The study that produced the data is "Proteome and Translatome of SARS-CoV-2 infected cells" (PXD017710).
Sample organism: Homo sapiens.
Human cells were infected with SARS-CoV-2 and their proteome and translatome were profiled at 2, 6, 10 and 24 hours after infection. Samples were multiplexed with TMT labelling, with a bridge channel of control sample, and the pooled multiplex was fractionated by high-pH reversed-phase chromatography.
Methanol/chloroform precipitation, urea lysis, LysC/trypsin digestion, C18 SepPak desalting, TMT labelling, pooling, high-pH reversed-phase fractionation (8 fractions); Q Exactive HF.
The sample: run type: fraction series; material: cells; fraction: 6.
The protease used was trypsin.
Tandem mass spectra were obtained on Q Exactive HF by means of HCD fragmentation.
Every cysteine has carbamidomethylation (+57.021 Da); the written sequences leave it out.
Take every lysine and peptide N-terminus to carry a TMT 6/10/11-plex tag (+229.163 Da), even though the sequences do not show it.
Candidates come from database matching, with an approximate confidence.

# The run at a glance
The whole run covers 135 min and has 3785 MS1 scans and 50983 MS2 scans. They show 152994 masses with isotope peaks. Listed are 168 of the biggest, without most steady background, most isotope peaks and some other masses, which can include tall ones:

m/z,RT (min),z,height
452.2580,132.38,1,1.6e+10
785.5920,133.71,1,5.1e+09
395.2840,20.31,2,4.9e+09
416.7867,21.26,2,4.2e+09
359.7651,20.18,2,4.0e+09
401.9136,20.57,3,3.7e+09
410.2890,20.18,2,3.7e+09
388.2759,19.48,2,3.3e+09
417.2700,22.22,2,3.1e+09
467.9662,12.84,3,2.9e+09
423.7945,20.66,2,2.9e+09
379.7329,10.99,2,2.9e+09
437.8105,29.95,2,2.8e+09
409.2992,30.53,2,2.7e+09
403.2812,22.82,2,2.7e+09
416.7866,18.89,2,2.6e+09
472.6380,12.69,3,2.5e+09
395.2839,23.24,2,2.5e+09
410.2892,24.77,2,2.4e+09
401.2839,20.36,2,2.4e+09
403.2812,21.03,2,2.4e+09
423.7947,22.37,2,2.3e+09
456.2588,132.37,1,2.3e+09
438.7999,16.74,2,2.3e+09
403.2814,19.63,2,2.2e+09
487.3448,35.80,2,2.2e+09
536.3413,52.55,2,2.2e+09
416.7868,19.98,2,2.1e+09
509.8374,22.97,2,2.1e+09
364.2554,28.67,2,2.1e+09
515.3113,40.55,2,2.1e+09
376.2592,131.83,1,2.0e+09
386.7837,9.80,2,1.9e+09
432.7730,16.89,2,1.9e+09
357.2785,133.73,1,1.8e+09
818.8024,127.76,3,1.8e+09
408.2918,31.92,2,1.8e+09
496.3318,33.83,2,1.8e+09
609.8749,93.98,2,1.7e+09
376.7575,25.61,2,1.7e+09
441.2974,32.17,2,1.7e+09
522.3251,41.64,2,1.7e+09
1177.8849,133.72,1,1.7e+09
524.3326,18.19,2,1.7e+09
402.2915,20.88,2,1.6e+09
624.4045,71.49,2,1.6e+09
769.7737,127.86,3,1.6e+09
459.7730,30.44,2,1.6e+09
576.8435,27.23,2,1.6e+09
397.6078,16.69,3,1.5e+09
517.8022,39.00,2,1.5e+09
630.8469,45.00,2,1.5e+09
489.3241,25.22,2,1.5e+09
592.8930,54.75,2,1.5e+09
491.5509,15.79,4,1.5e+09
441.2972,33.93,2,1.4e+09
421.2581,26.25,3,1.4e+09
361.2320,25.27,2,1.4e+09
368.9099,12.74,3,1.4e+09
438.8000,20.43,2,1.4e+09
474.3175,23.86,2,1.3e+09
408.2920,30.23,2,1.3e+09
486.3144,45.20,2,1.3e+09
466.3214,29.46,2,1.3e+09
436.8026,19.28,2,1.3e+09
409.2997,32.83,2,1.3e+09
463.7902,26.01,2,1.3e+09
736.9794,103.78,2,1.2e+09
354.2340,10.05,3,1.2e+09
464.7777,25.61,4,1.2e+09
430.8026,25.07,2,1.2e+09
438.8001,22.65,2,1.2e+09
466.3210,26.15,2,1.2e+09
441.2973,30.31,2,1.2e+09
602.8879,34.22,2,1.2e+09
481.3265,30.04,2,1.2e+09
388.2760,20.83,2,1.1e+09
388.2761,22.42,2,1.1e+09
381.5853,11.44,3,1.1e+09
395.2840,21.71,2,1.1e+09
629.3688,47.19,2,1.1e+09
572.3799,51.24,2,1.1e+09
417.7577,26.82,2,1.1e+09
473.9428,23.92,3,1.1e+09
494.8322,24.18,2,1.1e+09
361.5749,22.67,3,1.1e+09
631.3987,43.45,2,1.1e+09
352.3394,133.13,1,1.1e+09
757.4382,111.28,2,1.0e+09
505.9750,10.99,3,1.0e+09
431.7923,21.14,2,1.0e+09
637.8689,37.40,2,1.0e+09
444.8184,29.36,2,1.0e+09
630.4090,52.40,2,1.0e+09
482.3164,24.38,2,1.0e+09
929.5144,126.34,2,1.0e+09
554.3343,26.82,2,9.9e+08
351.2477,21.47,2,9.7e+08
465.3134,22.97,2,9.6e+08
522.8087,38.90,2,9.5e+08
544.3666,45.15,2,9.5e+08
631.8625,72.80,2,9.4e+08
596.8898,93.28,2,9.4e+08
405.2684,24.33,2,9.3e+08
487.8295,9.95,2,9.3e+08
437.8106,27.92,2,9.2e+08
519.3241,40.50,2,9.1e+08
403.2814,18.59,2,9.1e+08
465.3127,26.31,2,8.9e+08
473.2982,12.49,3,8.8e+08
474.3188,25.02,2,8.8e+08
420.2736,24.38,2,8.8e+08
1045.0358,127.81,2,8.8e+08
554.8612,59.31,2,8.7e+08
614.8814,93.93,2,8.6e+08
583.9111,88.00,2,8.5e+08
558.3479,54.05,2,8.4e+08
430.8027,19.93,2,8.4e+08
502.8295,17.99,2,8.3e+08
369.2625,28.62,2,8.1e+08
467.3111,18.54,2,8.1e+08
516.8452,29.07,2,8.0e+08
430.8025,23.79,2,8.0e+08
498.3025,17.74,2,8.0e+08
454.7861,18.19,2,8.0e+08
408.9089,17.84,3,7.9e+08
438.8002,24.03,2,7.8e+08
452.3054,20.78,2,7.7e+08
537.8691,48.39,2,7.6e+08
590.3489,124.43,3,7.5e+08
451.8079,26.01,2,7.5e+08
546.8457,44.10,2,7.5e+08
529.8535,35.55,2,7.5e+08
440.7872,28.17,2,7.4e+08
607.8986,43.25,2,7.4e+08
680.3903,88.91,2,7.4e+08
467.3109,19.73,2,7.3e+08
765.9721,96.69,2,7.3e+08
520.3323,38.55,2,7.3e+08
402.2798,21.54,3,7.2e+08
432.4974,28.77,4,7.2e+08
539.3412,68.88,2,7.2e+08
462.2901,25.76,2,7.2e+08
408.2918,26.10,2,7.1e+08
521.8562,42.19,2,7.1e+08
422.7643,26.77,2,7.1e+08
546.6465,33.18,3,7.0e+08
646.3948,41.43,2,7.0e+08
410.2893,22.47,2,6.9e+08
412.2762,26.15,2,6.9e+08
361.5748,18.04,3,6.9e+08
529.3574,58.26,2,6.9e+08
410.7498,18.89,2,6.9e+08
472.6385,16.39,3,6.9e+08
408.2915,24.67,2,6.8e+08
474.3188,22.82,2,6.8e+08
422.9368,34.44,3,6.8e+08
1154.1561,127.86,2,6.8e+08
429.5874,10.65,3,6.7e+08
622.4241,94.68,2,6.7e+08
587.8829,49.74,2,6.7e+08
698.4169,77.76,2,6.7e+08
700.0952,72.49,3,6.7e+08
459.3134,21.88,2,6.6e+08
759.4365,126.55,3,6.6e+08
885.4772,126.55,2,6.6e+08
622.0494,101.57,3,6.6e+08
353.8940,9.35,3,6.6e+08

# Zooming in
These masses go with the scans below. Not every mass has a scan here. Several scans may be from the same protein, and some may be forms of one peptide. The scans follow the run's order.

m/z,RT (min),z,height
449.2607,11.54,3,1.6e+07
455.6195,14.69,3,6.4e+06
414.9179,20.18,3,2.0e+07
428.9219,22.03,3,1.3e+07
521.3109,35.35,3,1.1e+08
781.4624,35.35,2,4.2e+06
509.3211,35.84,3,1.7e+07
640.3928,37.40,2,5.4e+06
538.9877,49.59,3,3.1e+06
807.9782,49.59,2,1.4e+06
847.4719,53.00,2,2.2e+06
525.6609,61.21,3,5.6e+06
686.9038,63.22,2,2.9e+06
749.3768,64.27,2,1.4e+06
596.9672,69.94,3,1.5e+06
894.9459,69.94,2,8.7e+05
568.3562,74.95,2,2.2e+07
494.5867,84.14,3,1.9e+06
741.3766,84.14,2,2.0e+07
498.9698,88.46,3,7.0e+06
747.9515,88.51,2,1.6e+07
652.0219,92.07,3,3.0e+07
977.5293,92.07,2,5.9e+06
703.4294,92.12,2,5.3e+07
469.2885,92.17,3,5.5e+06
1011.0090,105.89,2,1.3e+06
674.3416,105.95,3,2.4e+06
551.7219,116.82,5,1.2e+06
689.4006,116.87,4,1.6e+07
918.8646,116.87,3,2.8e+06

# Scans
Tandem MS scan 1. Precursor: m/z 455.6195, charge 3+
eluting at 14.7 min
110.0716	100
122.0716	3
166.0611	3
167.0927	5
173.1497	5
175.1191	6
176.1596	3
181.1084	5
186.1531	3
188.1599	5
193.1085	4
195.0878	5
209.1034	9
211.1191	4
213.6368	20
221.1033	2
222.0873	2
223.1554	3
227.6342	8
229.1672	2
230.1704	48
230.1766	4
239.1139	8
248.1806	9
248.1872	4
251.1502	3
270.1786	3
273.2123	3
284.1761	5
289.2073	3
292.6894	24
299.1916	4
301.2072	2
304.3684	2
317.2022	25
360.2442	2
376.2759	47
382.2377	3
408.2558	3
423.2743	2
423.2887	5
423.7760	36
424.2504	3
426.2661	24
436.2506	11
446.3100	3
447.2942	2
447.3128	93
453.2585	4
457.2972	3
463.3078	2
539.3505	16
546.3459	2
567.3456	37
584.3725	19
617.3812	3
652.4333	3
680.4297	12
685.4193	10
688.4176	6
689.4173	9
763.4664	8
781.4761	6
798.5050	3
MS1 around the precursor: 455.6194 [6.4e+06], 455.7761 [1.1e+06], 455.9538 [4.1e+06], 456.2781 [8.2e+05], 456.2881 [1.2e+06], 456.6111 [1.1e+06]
Candidate sequences:
1) SHILTHAK: secure, 99%
Source protein: Transcriptional repressor protein YY1 (YY1, P25490)
Labelled peaks:
immonium H 110.0716
internal HA-CO 181.1084
internal HA 209.1034
internal TH-CO 211.1191
internal TH-H2O 221.1033
internal HI-CO 223.1554
b2^2 227.6342
tag ion 230.1704
internal TH 239.1139
internal HI 251.1502
b3^2 284.1761
a1 289.2073
y3^2 292.6894
b1 317.2022
y1 376.2759
b5-H2O^2 382.2377
a2 426.2661
b2-H2O 436.2506
y6-H2O^2 447.2942
y2 447.3128
a3 539.3505
b3 567.3456
y3 584.3725
a4 652.4333
b4 680.4297
y4 685.4193
b5-H2O 763.4664
b5 781.4761
y5 798.5050

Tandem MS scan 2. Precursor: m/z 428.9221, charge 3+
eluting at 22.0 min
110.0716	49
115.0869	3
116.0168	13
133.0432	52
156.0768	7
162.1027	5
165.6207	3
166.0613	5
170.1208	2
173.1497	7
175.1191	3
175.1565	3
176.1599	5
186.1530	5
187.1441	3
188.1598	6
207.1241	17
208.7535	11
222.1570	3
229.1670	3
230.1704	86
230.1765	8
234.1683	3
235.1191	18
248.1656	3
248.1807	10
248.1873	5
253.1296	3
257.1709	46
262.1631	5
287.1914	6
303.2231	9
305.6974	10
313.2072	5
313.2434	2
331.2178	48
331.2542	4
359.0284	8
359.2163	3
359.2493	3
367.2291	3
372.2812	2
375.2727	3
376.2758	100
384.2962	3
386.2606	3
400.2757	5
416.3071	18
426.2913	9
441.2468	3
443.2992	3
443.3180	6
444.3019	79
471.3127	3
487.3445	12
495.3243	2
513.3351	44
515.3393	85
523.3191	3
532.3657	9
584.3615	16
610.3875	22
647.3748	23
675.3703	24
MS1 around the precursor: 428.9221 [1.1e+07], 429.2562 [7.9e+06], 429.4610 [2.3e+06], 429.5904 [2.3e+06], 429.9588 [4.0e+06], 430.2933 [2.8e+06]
Candidate sequences:
1) TIACPHK: secure, 99%
Source protein: Transcriptional repressor protein YY1 (YY1, P25490)
Labelled peaks:
immonium H 110.0716
immonium C(cam) 133.0432
internal PH-CO 207.1241
tag ion 230.1704
internal PH 235.1191
y2^2 257.1709
a1 303.2231
y3^2 305.6974
b1 331.2178
y1-NH3 359.2493
y1 376.2758
a2 416.3071
b2-H2O 426.2913
b2 444.3019
a3 487.3445
y2-H2O 495.3243
y2 513.3351
b3 515.3393
y3 610.3875
a4 647.3748
b4 675.3703

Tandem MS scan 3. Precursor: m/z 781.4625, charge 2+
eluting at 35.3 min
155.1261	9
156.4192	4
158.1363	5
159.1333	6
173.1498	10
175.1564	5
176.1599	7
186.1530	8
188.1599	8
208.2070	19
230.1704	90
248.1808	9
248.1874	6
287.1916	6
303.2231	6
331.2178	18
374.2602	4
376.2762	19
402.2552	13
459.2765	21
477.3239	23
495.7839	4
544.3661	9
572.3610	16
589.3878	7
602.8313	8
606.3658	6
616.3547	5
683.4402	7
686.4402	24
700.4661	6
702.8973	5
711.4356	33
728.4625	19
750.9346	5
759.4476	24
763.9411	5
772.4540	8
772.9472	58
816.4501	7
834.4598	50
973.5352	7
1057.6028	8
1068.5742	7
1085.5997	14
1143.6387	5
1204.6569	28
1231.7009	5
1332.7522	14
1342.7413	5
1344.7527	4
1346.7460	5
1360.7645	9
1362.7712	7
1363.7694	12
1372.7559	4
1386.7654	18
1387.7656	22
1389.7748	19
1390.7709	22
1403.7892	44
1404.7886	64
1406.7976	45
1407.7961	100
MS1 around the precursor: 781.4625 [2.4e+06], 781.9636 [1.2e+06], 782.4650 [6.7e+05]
Candidate sequences:
1) TAGLRPMETK: secure, 99%
Source protein: Glycylpeptide N-tetradecanoyltransferase 1 (NMT1, P30419)
Labelled peaks:
tag ion 230.1704
a1 303.2231
b1 331.2178
a2 374.2602
y1 376.2762
b2 402.2552
b3 459.2765
y2 477.3239
y6^2 495.7839
a4 544.3661
b4 572.3610
y3 606.3658
y9^2 616.3547
a5 700.4661
b5-NH3 711.4356
b5 728.4625
prec-H2O^2 772.4540
prec-NH3^2 772.9472
y5-H2O 816.4501
y5 834.4598
y6-NH3 973.5352
a8 1057.6028
b8-NH3 1068.5742
b8 1085.5997
y8-NH3 1143.6387
y9 1231.7009

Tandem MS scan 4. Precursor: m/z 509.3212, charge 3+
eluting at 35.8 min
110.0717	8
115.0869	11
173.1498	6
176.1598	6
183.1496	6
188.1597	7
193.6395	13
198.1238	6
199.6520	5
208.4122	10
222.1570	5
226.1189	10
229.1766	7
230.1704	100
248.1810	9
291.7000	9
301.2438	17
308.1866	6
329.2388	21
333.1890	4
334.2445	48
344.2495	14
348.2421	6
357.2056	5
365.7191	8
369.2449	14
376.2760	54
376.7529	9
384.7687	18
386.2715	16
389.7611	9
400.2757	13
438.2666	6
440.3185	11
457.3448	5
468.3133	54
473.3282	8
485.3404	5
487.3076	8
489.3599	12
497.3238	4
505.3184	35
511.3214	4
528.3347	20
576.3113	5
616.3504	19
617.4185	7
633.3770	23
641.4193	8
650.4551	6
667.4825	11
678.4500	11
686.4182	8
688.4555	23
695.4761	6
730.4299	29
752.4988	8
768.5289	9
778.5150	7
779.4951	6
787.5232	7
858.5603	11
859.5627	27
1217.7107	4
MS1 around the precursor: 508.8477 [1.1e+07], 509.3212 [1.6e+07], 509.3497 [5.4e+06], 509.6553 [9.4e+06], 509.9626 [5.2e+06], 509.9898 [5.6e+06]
Candidate sequences:
1) RVPLTPQEK: secure, 99%
Source protein: N-acetylgalactosaminyltransferase 7 (GALNT7, Q86SF2)
Labelled peaks:
b1^2 193.6395
tag ion 230.1704
b3^2 291.7000
y3-H2O^2 308.1866
b4^2 348.2421
y4-NH3^2 357.2056
y4^2 365.7191
y1 376.2760
b1 386.2715
b5-H2O^2 389.7611
a2 457.3448
b2-NH3 468.3133
b2 485.3404
y2-H2O 487.3076
y2 505.3184
b7^2 511.3214
y3-NH3 616.3504
y3 633.3770
a4 667.4825
b4-NH3 678.4500
b4 695.4761
y4 730.4299
b5-H2O 778.5150
b5-NH3 779.4951

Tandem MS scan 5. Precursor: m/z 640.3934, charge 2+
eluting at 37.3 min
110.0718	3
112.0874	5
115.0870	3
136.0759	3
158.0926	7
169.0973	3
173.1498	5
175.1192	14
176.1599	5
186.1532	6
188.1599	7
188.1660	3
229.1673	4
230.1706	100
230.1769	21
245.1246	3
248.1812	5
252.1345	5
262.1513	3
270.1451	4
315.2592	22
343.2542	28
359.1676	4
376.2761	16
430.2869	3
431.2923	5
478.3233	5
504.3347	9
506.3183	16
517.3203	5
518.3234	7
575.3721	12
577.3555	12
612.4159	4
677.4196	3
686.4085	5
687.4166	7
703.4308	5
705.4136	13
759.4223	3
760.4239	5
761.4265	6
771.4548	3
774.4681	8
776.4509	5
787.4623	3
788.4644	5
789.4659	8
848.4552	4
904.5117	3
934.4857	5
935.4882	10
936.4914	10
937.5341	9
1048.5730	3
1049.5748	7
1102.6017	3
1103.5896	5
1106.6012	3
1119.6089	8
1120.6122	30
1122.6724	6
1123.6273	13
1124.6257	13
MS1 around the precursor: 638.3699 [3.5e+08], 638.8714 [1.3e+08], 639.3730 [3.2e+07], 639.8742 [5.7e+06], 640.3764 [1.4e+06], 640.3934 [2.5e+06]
Candidate sequences:
1) LYAQAQK: secure, 99%
Source protein: Tight junction protein ZO-3 (TJP3, O95049)
Labelled peaks:
immonium Y 136.0759
tag ion 230.1706
a1 315.2592
b1 343.2542
y1 376.2761
a2 478.3233
y2 504.3347
b2 506.3183
y3 575.3721
b3 577.3555
a4 677.4196
y4-NH3 686.4085
y4 703.4308
b4 705.4136
b5-NH3 759.4223
y5 774.4681
b5 776.4509
b6 904.5117
y6 937.5341

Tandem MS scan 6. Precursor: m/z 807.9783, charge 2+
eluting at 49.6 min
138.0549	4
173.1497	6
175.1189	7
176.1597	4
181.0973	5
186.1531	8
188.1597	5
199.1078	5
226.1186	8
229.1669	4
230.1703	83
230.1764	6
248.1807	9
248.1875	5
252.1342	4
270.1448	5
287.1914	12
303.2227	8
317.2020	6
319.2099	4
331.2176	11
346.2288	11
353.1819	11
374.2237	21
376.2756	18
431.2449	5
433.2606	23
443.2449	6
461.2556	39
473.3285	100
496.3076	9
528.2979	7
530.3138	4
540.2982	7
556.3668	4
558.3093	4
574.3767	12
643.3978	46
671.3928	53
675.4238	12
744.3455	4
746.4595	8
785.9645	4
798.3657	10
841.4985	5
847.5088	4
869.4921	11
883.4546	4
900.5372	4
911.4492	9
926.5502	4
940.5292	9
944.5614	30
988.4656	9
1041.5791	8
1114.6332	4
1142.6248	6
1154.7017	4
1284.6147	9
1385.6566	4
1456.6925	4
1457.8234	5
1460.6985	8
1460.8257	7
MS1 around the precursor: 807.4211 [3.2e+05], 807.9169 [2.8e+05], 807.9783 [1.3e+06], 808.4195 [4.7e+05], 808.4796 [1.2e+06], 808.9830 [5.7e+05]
Candidate sequences:
1) GSSPLPTATTPK: secure, 99%
Source protein: Protein misato homolog 1 (MSTO1, Q9BUK6)
Labelled peaks:
internal PT-H2O 181.0973
internal PT 199.1078
tag ion 230.1703
internal PTA-H2O 252.1342
internal PTA 270.1448
b1 287.1914
a2 346.2288
b2 374.2237
y1 376.2756
a3 433.2606
b3-H2O 443.2449
b3 461.2556
y2 473.3285
a4 530.3138
b4-H2O 540.2982
y3-H2O 556.3668
b4 558.3093
y3 574.3767
a5 643.3978
b5 671.3928
y4 675.4238
y5 746.4595
a7 841.4985
y6 847.5088
b7 869.4921
y7-H2O 926.5502
b8 940.5292
y7 944.5614
b9 1041.5791
a10 1114.6332
b10 1142.6248
y9 1154.7017

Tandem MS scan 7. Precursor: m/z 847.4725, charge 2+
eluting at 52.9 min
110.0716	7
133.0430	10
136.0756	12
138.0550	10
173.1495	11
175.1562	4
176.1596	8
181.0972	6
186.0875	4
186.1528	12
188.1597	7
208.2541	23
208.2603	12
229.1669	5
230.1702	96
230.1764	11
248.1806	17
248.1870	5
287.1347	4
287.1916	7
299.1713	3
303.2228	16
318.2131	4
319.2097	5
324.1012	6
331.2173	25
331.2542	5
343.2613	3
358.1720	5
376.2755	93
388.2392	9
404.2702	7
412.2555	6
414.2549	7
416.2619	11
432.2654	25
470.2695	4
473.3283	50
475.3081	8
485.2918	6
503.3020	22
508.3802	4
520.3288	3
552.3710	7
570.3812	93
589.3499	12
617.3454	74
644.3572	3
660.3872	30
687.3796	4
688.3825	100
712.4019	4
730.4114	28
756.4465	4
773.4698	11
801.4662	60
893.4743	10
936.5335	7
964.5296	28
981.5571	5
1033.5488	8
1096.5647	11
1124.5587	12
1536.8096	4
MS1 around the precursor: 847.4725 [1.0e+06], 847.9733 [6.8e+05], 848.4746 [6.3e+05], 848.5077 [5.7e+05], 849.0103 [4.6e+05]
Candidate sequences:
1) TTANAIYCPPK: secure, 99%
Source protein: 26S proteasome non-ATPase regulatory subunit 11 (PSMD11, O00231)
Labelled peaks:
immonium C(cam) 133.0430
immonium Y 136.0756
internal AN 186.0875
tag ion 230.1702
internal TAN 287.1347
internal NAI 299.1713
a1 303.2228
internal YC 324.1012
b1 331.2173
internal TANA 358.1720
y1 376.2755
a2 404.2702
b2-H2O 414.2549
b2 432.2654
y2 473.3283
a3 475.3081
b3-H2O 485.2918
b3 503.3020
y3-H2O 552.3710
y3 570.3812
a4 589.3499
b4 617.3454
a5 660.3872
b5 688.3825
y4-H2O 712.4019
y4 730.4114
a6 773.4698
b6 801.4662
y5 893.4743
a7 936.5335
b7 964.5296
a8 1096.5647
b8 1124.5587

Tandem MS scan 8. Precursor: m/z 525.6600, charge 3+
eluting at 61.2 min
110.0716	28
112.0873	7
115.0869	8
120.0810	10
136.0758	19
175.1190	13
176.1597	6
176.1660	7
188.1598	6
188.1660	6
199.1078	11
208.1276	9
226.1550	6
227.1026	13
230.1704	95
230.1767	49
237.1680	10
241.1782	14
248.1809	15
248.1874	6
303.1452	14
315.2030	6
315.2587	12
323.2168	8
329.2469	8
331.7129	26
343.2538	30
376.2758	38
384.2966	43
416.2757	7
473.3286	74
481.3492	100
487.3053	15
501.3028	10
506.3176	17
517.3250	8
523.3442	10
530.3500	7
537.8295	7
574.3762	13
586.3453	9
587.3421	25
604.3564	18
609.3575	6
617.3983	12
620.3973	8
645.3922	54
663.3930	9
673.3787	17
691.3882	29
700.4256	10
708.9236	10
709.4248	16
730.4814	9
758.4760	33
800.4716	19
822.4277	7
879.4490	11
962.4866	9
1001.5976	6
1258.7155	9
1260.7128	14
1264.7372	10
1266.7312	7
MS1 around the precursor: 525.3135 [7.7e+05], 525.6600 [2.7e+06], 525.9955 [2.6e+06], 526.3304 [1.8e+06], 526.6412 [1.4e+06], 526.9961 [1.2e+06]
Candidate sequences:
1) LYRLPETPK: secure, 99%
Source protein: Glycylpeptide N-tetradecanoyltransferase 1 (NMT1, P30419)
Labelled peaks:
immonium R-NH3 112.0873
immonium Y 136.0758
tag ion 230.1704
y2^2 237.1680
a1 315.2587
b3^2 331.7129
b1 343.2538
y1 376.2758
y2 473.3286
b6^2 501.3028
b2 506.3176
y3 574.3762
b3-NH3 645.3922
b4-NH3 758.4760
y5 800.4716
b6 1001.5976

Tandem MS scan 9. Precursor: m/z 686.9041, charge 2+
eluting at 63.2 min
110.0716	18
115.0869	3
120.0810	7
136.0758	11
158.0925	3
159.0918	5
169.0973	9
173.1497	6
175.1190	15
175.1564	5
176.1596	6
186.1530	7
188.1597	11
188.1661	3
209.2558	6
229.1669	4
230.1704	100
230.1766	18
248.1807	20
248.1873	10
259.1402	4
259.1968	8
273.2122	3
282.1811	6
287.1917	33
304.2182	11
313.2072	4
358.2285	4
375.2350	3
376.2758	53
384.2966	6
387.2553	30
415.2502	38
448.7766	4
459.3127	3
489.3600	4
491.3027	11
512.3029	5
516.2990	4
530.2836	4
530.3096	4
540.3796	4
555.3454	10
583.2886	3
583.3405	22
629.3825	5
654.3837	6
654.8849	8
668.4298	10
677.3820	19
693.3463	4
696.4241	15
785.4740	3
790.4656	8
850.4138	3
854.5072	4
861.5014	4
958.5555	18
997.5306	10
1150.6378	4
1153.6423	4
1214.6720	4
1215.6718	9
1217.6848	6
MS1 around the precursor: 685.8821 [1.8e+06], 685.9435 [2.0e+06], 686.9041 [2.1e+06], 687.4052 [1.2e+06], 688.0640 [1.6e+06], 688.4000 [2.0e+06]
Candidate sequences:
1) GQPALWDK: secure, 99%
Source protein: Choline dehydrogenase, mitochondrial (CHDH, Q8NE62)
Labelled peaks:
immonium W 159.0918
internal PA 169.0973
tag ion 230.1704
a1 259.1968
internal PAL 282.1811
b1 287.1917
y1 376.2758
a2 387.2553
b2 415.2502
y2 491.3027
b3 512.3029
a4 555.3454
internal PALWD 583.2886
b4 583.3405
a5 668.4298
y3 677.3820
b5 696.4241
y4 790.4656
y5 861.5014
y6 958.5555
b7 997.5306

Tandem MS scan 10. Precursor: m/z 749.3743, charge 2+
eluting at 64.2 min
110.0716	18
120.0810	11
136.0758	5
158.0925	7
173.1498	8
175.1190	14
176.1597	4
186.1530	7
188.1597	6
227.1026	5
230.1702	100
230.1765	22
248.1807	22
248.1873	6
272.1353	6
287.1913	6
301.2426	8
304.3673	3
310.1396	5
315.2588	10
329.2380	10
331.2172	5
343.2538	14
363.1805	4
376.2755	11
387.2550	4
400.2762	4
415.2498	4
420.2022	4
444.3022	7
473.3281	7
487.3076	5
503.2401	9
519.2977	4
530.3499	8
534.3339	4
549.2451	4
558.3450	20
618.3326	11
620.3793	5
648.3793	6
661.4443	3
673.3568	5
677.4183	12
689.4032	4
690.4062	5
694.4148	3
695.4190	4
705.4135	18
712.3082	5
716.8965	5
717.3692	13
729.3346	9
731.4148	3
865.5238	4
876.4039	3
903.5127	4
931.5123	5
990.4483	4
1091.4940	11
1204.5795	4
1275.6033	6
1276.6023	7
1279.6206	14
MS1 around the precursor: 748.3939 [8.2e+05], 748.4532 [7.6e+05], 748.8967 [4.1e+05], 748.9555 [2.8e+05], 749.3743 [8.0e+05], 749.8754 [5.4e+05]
Candidate sequences:
1) LTNFPEM[Oxidation]MNR: probable, 95%
Source protein: COP9 signalosome complex subunit 2 (COPS2, P61201)
Labelled peaks:
immonium F 120.0810
y1-NH3 158.0925
y1 175.1190
tag ion 230.1702
y2-NH3 272.1353
a1 315.2588
b1 343.2538
y3 420.2022
b2 444.3022
y4-CH4SO 503.2401
a3 530.3499
b3 558.3450
a4 677.4183
b4 705.4135
prec-CH4SO^2 717.3692
y6-CH4SO 729.3346
y7-CH4SO 876.4039
a6 903.5127
b6 931.5123
y8-CH4SO 990.4483
y9-CH4SO 1091.4940

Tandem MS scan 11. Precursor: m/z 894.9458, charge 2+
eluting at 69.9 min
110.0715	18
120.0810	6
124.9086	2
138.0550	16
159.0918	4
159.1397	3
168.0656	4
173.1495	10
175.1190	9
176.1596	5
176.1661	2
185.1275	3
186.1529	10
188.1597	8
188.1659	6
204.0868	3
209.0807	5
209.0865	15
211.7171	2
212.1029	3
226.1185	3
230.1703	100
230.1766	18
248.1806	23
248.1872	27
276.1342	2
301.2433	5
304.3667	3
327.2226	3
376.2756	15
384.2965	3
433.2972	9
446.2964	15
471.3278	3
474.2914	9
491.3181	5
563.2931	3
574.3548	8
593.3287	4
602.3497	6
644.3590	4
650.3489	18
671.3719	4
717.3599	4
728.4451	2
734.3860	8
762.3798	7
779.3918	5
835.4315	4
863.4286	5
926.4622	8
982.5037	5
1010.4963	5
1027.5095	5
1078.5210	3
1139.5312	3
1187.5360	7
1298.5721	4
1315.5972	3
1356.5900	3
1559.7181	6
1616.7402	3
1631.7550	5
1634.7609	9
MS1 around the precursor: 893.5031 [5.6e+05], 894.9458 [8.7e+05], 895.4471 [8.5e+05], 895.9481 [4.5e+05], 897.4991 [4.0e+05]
Candidate sequences:
1) PFQCTFEGCGK: secure, 99%
Source protein: Transcriptional repressor protein YY1 (YY1, P25490) (or a close relative)
Labelled peaks:
immonium F 120.0810
tag ion 230.1703
b1 327.2226
y1 376.2756
y2 433.2972
a2 446.2964
b2 474.2914
a3 574.3548
y3 593.3287
b3 602.3497
y4 650.3489
a4 734.3860
b4 762.3798
y5 779.3918
a5 835.4315
b5 863.4286
y6 926.4622
a6 982.5037
b6 1010.4963
y7 1027.5095
b7 1139.5312
y8 1187.5360
y9-NH3 1298.5721
y9 1315.5972
b9 1356.5900

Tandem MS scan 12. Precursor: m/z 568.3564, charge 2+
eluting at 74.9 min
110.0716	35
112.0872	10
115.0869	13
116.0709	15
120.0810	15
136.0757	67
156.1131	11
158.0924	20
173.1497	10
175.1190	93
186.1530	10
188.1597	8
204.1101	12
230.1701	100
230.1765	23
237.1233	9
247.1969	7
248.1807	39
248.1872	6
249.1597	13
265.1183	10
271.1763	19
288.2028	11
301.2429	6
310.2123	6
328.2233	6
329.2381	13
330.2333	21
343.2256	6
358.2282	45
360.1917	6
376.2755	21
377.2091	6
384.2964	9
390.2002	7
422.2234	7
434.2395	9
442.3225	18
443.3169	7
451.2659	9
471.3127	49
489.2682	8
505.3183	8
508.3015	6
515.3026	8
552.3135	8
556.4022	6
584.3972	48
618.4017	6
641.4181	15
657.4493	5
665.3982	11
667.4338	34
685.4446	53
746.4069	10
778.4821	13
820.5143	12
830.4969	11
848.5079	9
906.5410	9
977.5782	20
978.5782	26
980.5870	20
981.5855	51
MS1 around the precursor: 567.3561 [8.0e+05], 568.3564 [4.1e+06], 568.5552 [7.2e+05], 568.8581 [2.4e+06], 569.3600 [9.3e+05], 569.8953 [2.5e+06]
Candidate sequences:
1) QLLTYIR: secure, 99%
Source protein: COP9 signalosome complex subunit 2 (COPS2, P61201)
Labelled peaks:
immonium R-NH3 112.0872
immonium Y 136.0757
y1-NH3 158.0924
y1 175.1190
tag ion 230.1701
internal TY-CO 237.1233
internal TY 265.1183
y2-NH3 271.1763
y2 288.2028
internal LLT-H2O 310.2123
internal LLT 328.2233
a1 330.2333
b1 358.2282
y3-NH3 434.2395
a2 443.3169
y3 451.2659
b2 471.3127
y4 552.3135
a3 556.4022
b3 584.3972
a4 657.4493
y5 665.3982
b4-H2O 667.4338
b4 685.4446
y6 778.4821
a5 820.5143
b5-H2O 830.4969
b5 848.5079

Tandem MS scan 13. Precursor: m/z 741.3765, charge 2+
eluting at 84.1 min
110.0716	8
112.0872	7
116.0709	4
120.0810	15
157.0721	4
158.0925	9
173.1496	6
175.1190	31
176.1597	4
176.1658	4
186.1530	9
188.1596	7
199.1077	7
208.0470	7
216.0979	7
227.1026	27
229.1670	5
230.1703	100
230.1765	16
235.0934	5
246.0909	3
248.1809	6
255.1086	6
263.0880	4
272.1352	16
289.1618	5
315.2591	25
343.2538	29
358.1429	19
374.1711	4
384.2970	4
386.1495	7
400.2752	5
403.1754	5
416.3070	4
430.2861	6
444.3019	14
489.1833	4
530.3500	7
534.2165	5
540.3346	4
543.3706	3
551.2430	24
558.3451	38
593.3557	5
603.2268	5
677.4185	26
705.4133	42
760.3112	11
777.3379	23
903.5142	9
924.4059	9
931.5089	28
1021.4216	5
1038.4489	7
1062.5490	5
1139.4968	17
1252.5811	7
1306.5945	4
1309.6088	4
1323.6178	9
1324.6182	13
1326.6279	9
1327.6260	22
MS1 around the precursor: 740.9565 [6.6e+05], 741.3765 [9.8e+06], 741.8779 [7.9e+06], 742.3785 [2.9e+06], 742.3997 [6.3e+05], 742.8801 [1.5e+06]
Against scan 10, this peptide measures about 16.00 Da lighter. Shared peaks include that scan's b1, b2, b3, b4, b6 and y1.
Candidate sequences:
1) LTNFPEMMNR: secure, 99%
Source protein: COP9 signalosome complex subunit 2 (COPS2, P61201)
Labelled peaks:
immonium R-NH3 112.0872
immonium F 120.0810
y1-NH3 158.0925
y1 175.1190
internal PE-CO 199.1077
internal TN 216.0979
internal PE 227.1026
tag ion 230.1703
internal MM-CO 235.0934
internal MN 246.0909
internal MM 263.0880
y2-NH3 272.1352
y2 289.1618
a1 315.2591
b1 343.2538
internal PEM 358.1429
internal FPE 374.1711
y3-NH3 403.1754
a2 416.3070
b2 444.3019
internal PEMM 489.1833
a3 530.3500
y4-NH3 534.2165
b3-H2O 540.3346
y4 551.2430
b3 558.3451
internal PEMMN 603.2268
a4 677.4185
b4 705.4133
y6-NH3 760.3112
y6 777.3379
a6 903.5142
y7 924.4059
b6 931.5089
y8-NH3 1021.4216
y8 1038.4489
b7 1062.5490
y9 1139.4968

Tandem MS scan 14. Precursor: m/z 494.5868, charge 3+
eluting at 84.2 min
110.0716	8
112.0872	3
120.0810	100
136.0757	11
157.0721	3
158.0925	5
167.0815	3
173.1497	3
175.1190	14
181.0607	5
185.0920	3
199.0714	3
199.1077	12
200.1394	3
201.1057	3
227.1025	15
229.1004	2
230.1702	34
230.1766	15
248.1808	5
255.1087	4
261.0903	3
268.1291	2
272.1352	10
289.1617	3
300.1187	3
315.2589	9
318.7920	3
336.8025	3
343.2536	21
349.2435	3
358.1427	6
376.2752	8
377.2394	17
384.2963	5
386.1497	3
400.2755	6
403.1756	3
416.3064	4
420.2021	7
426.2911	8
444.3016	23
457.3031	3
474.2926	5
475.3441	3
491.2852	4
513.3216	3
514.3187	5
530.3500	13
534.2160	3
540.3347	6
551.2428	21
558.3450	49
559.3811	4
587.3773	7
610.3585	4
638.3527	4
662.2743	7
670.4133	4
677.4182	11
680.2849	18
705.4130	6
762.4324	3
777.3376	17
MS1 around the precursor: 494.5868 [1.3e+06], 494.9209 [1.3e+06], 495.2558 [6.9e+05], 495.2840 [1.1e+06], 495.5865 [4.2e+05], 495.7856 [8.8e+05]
The same neutral mass as scan 13, in a different charge state and at about the same time. Shared peaks include scan 13's b1, b2, b3, b4, y1, y2, y4 and y6.
Candidate sequences:
1) LTNFPEMMNR: secure, 99%
Source protein: COP9 signalosome complex subunit 2 (COPS2, P61201)
Labelled peaks:
immonium R-NH3 112.0872
immonium F 120.0810
y1-NH3 158.0925
y1 175.1190
internal PE-CO 199.1077
internal PE 227.1025
tag ion 230.1702
internal EM 261.0903
y2-NH3 272.1352
y2 289.1617
a1 315.2589
b1 343.2536
internal PEM 358.1427
y3-NH3 403.1756
a2 416.3064
y3 420.2021
b2-H2O 426.2911
b2 444.3016
a3 530.3500
y4-NH3 534.2160
b3-H2O 540.3347
y4 551.2428
b3 558.3450
y5-H2O 662.2743
a4 677.4182
y5 680.2849
b4 705.4130
y6 777.3376

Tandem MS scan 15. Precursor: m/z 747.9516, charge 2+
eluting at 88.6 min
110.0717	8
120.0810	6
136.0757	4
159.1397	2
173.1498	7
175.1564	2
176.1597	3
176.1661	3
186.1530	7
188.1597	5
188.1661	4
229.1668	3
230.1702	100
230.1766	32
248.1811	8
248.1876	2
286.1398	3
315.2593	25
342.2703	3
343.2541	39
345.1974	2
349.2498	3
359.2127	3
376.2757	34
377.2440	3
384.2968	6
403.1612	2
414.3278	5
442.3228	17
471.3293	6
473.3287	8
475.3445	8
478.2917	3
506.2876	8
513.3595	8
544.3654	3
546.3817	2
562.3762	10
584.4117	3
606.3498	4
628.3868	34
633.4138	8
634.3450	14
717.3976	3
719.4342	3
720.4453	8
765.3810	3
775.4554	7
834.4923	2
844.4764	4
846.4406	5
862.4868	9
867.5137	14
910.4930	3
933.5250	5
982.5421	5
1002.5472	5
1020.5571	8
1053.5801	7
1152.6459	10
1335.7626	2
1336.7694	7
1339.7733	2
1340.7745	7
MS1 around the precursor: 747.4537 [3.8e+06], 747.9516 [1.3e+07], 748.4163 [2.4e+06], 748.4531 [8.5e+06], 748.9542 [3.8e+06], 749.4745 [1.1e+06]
Candidate sequences:
1) IVADFSASVK: secure, 99%
Source protein: GMP synthase [glutamine-hydrolyzing] (GMPS, P49915)
Labelled peaks:
immonium F 120.0810
tag ion 230.1702
internal VAD 286.1398
a1 315.2593
b1 343.2541
y1 376.2757
a2 414.3278
b2 442.3228
y2 475.3445
b3 513.3595
y3-H2O 544.3654
y3 562.3762
b4 628.3868
y4 633.4138
y5 720.4453
b5 775.4554
a6 834.4923
b6-H2O 844.4764
b6 862.4868
y6 867.5137
b7 933.5250
y7 982.5421
b8-H2O 1002.5472
b8 1020.5571
y8 1053.5801
y9 1152.6459

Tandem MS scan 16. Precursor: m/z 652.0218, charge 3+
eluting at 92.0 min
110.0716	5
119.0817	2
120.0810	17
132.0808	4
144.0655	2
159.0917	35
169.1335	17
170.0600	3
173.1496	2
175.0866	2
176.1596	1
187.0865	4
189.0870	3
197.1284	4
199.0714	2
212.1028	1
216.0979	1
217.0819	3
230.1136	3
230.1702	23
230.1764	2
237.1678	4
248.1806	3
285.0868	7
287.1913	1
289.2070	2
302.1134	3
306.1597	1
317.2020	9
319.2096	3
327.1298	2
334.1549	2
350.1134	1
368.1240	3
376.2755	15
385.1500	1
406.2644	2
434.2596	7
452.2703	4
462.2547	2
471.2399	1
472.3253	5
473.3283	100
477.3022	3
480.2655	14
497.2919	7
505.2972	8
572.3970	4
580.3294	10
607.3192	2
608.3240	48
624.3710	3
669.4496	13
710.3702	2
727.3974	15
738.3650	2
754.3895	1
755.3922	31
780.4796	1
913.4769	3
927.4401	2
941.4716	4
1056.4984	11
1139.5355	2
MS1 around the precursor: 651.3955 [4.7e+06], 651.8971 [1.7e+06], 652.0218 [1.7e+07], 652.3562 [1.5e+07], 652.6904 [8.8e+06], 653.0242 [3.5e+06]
Candidate sequences:
1) SYQFWDTQPVPK: secure, 99%
Source protein: Glycylpeptide N-tetradecanoyltransferase 1 (NMT1, P30419)
Labelled peaks:
immonium F 120.0810
immonium W 159.0917
internal PV-CO 169.1335
internal DT-CO 189.0870
internal PV 197.1284
internal DT-H2O 199.0714
internal TQ-H2O 212.1028
internal DT 217.0819
internal TQ 230.1136
tag ion 230.1702
y2^2 237.1678
a1 289.2070
internal WD 302.1134
internal FW-CO 306.1597
b1 317.2020
internal FW 334.1549
y1 376.2755
a2 452.2703
b2-H2O 462.2547
y2 473.3283
b2 480.2655
y3 572.3970
a3 580.3294
b3 608.3240
y4 669.4496
a4 727.3974
b4-NH3 738.3650
b4 755.3922
y5-NH3 780.4796
a5 913.4769
b5 941.4716
b6 1056.4984
b7-H2O 1139.5355

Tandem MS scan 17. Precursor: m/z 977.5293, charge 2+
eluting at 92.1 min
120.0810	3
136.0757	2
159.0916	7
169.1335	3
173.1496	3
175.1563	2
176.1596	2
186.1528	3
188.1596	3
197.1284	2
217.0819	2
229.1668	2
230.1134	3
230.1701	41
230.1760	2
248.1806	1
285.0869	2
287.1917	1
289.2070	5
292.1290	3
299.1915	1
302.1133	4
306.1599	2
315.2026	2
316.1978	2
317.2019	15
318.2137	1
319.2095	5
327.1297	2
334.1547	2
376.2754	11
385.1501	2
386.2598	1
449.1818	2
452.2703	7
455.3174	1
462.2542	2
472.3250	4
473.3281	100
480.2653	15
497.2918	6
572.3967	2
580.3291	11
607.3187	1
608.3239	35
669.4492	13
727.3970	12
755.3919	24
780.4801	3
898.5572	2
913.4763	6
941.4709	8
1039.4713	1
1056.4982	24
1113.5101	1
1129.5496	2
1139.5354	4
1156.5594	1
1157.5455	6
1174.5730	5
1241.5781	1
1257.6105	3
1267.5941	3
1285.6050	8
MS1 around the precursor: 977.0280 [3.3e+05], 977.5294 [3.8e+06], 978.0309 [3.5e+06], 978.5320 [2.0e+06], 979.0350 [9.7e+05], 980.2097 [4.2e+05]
The same neutral mass as scan 16, in a different charge state and at about the same time. Shared peaks include scan 16's b3, b4, b5, b6, y1, y2, y3 and y4.
Candidate sequences:
1) SYQFWDTQPVPK: secure, 99%
Source protein: Glycylpeptide N-tetradecanoyltransferase 1 (NMT1, P30419)
Labelled peaks:
immonium F 120.0810
immonium Y 136.0757
immonium W 159.0916
internal PV-CO 169.1335
internal PV 197.1284
internal DT 217.0819
internal TQ 230.1134
tag ion 230.1701
a1 289.2070
internal YQ 292.1290
internal WD 302.1133
internal FW-CO 306.1599
b1 317.2019
internal FW 334.1547
y1 376.2754
internal FWD 449.1818
a2 452.2703
y2-H2O 455.3174
b2-H2O 462.2542
y2 473.3281
b2 480.2653
y3 572.3967
a3 580.3291
b3 608.3239
y4 669.4492
a4 727.3970
b4 755.3919
y5-NH3 780.4801
y6 898.5572
a5 913.4763
b5 941.4709
b6-NH3 1039.4713
b6 1056.4982
a7 1129.5496
b7-H2O 1139.5354
b7 1157.5455
a8 1257.6105
b8-H2O 1267.5941
b8 1285.6050

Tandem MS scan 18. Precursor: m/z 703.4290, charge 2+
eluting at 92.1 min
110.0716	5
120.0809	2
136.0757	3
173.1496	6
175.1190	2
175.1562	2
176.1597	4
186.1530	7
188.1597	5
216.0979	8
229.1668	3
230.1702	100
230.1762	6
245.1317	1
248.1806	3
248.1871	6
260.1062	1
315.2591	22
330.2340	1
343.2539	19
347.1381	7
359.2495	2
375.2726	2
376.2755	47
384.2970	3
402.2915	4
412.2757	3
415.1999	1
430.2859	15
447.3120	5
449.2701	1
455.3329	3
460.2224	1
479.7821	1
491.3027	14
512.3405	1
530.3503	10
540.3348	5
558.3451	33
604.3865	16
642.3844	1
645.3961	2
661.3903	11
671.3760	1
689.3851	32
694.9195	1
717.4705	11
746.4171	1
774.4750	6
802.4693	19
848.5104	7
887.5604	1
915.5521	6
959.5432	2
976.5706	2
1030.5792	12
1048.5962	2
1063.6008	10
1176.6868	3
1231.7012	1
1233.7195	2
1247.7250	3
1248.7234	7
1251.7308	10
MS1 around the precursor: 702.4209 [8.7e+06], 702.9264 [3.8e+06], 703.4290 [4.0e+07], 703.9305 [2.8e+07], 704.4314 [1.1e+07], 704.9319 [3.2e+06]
Candidate sequences:
1) LSQMILDK: secure, 99%
Source protein: 26S proteasome non-ATPase regulatory subunit 11 (PSMD11, O00231)
Labelled peaks:
internal SQ 216.0979
tag ion 230.1702
internal MI 245.1317
internal QM 260.1062
a1 315.2591
b1 343.2539
internal SQM 347.1381
y1-NH3 359.2495
y1 376.2755
a2 402.2915
b2-H2O 412.2757
b2 430.2859
internal SQMI 460.2224
y6-H2O^2 479.7821
y2 491.3027
a3 530.3503
b3-H2O 540.3348
b3 558.3451
y3 604.3865
a4 661.3903
b4-H2O 671.3760
b4 689.3851
prec-NH3^2 694.9195
y4 717.4705
a5 774.4750
b5 802.4693
y5 848.5104
a6 887.5604
b6 915.5521
y6-NH3 959.5432
y6 976.5706
b7 1030.5792
y7 1063.6008

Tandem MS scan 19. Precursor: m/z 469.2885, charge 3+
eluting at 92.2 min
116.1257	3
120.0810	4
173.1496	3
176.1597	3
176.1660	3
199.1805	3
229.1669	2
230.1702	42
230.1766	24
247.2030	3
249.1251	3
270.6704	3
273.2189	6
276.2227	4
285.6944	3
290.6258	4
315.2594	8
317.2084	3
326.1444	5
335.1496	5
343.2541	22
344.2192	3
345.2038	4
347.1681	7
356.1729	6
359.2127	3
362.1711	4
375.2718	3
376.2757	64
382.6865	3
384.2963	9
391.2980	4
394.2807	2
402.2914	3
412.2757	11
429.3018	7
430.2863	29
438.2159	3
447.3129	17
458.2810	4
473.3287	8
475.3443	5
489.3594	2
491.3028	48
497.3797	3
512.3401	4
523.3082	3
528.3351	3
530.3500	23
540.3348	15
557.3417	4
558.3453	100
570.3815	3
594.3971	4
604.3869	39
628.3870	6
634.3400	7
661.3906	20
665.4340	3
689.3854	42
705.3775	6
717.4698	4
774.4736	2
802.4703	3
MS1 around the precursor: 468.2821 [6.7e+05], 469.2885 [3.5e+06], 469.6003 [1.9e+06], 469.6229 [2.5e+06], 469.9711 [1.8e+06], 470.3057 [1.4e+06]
Same neutral mass as scan 18, at another charge and at about the same time. The peaks in common include scan 18's b2, b3, b4, b5, y1, y2, y3 and y4.
Candidate sequences:
1) LSQMILDK: secure, 99%
Source protein: 26S proteasome non-ATPase regulatory subunit 11 (PSMD11, O00231)
Labelled peaks:
tag ion 230.1702
a1 315.2594
b1 343.2541
y1 376.2757
a2 402.2914
b2-H2O 412.2757
b2 430.2863
y2 491.3028
a3 530.3500
b3-H2O 540.3348
b3 558.3453
y3 604.3869
a4 661.3906
b4 689.3854
y4 717.4698
a5 774.4736
b5 802.4703

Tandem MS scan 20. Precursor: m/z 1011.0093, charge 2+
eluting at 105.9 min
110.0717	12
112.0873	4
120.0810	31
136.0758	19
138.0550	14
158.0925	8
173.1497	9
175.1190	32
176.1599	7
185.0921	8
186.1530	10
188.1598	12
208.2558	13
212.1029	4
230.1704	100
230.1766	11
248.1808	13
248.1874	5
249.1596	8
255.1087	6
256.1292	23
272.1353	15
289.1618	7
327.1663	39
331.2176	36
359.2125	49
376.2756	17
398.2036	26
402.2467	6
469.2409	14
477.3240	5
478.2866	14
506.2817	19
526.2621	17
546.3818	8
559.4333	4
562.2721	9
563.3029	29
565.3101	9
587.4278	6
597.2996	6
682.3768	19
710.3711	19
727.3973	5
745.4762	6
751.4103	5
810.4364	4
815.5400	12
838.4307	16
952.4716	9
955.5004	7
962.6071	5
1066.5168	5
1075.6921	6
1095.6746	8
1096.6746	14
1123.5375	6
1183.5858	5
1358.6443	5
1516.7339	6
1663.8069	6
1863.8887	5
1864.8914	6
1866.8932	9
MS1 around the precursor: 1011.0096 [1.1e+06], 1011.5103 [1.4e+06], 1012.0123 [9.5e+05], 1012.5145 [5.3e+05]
Candidate sequences:
1) EFGFQNNGFSVYINR: secure, 99%
Source protein: Nuclear protein localization protein 4 homolog (NPLOC4, Q8TAT6)
Labelled peaks:
immonium R-NH3 112.0873
immonium F 120.0810
immonium Y 136.0758
y1-NH3 158.0925
y1 175.1190
tag ion 230.1704
y2-NH3 272.1353
y2 289.1618
a1 331.2176
b1 359.2125
y3 402.2467
a2 478.2866
b2 506.2817
b3 563.3029
y4 565.3101
a4 682.3768
b4 710.3711
y6 751.4103
a5 810.4364
b5 838.4307
b6 952.4716
y8 955.5004
b7 1066.5168
b8 1123.5375
y10 1183.5858

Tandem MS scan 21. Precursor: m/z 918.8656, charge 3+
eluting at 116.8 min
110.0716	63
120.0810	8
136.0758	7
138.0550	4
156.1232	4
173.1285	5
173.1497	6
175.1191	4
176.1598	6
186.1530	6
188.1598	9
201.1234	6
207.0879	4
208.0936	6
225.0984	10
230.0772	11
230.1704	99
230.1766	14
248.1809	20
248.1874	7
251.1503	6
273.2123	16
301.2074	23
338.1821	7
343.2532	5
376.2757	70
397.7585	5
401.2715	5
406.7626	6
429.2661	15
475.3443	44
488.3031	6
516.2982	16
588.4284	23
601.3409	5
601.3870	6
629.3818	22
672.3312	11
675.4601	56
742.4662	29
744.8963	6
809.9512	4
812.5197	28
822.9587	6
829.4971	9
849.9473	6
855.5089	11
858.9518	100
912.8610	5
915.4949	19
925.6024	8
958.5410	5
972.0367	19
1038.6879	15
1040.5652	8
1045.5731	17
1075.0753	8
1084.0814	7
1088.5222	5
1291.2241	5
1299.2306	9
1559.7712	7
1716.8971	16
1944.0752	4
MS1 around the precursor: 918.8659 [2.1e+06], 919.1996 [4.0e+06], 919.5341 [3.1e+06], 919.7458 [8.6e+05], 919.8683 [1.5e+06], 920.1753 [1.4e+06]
Candidate sequences:
1) AQSLLSTDREASIDILHSIVK: secure, 99%
Source protein: 26S proteasome non-ATPase regulatory subunit 11 (PSMD11, O00231)
Labelled peaks:
immonium H 110.0716
internal SL-CO 173.1285
internal SL 201.1234
internal HS-H2O 207.0879
internal HS 225.0984
tag ion 230.1704
internal LH 251.1503
a1 273.2123
b1 301.2074
internal LHS 338.1821
y1 376.2757
y5-H2O^2 397.7585
a2 401.2715
y5^2 406.7626
b2 429.2661
y2 475.3443
a3 488.3031
b3 516.2982
y3 588.4284
b9^2 601.3409
a4 601.3870
b4 629.3818
y4 675.4601
b5 742.4662
b12^2 744.8963
y5 812.5197
b6 829.4971
b14-H2O^2 849.9473
y13^2 855.5089
b14^2 858.9518
prec-H2O^3 912.8610
b15^2 915.4949
y6 925.6024
b16^2 972.0367
y7 1038.6879
b17^2 1040.5652
b8 1045.5731
b18-H2O^2 1075.0753
b18^2 1084.0814
b14 1716.8971

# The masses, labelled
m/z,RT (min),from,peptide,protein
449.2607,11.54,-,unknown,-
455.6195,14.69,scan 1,SHILTHAK,YY1
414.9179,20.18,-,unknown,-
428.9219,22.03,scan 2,TIACPHK,YY1
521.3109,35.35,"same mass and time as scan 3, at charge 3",TAGLRPMETK,NMT1
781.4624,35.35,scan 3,TAGLRPMETK,NMT1
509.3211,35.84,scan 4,RVPLTPQEK,GALNT7
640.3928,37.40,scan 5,LYAQAQK,TJP3
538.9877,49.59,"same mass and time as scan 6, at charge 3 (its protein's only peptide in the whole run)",GSSPLPTATTPK,MSTO1 (rests on one peptide)
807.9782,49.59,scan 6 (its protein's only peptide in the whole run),GSSPLPTATTPK,MSTO1 (rests on one peptide)
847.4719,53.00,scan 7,TTANAIYCPPK,PSMD11
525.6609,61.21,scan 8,LYRLPETPK,NMT1
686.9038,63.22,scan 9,GQPALWDK,CHDH
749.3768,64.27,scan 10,LTNFPEM[Oxidation]MNR,COPS2
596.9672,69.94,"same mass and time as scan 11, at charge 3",PFQCTFEGCGK,YY1 (or a close relative)
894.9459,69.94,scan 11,PFQCTFEGCGK,YY1 (or a close relative)
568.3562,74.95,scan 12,QLLTYIR,COPS2
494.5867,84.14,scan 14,LTNFPEMMNR,COPS2
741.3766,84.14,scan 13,LTNFPEMMNR,COPS2
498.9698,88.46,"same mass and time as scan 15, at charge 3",IVADFSASVK,GMPS
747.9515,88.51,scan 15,IVADFSASVK,GMPS
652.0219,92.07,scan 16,SYQFWDTQPVPK,NMT1
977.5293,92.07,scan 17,SYQFWDTQPVPK,NMT1
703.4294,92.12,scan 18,LSQMILDK,PSMD11
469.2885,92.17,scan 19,LSQMILDK,PSMD11
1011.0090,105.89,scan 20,EFGFQNNGFSVYINR,NPLOC4
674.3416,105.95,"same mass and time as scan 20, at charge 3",EFGFQNNGFSVYINR,NPLOC4
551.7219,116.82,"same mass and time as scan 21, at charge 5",AQSLLSTDREASIDILHSIVK,PSMD11
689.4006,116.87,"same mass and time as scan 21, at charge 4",AQSLLSTDREASIDILHSIVK,PSMD11
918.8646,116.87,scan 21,AQSLLSTDREASIDILHSIVK,PSMD11

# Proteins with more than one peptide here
- Scans 1, 2 and 11: 3 peptides of Transcriptional repressor protein YY1 (YY1, P25490). These scans cover residues 295-301, 352-362 and 402-409 of its 414 residues. 1 of the peptides could also come from a close relative.
- Scans 3, 8, 16 and 17: 3 peptides of Glycylpeptide N-tetradecanoyltransferase 1 (NMT1, P30419). These scans cover residues 116-127 and 326-344 of its 496 residues.
- Scans 7, 18, 19 and 21: 3 peptides of 26S proteasome non-ATPase regulatory subunit 11 (PSMD11, O00231). These scans cover residues 12-32, 195-205 and 365-372 of its 422 residues.
- Scans 10, 12, 13 and 14: 2 peptides of COP9 signalosome complex subunit 2 (COPS2, P61201). These scans cover residues 82-91 and 94-100 of its 443 residues.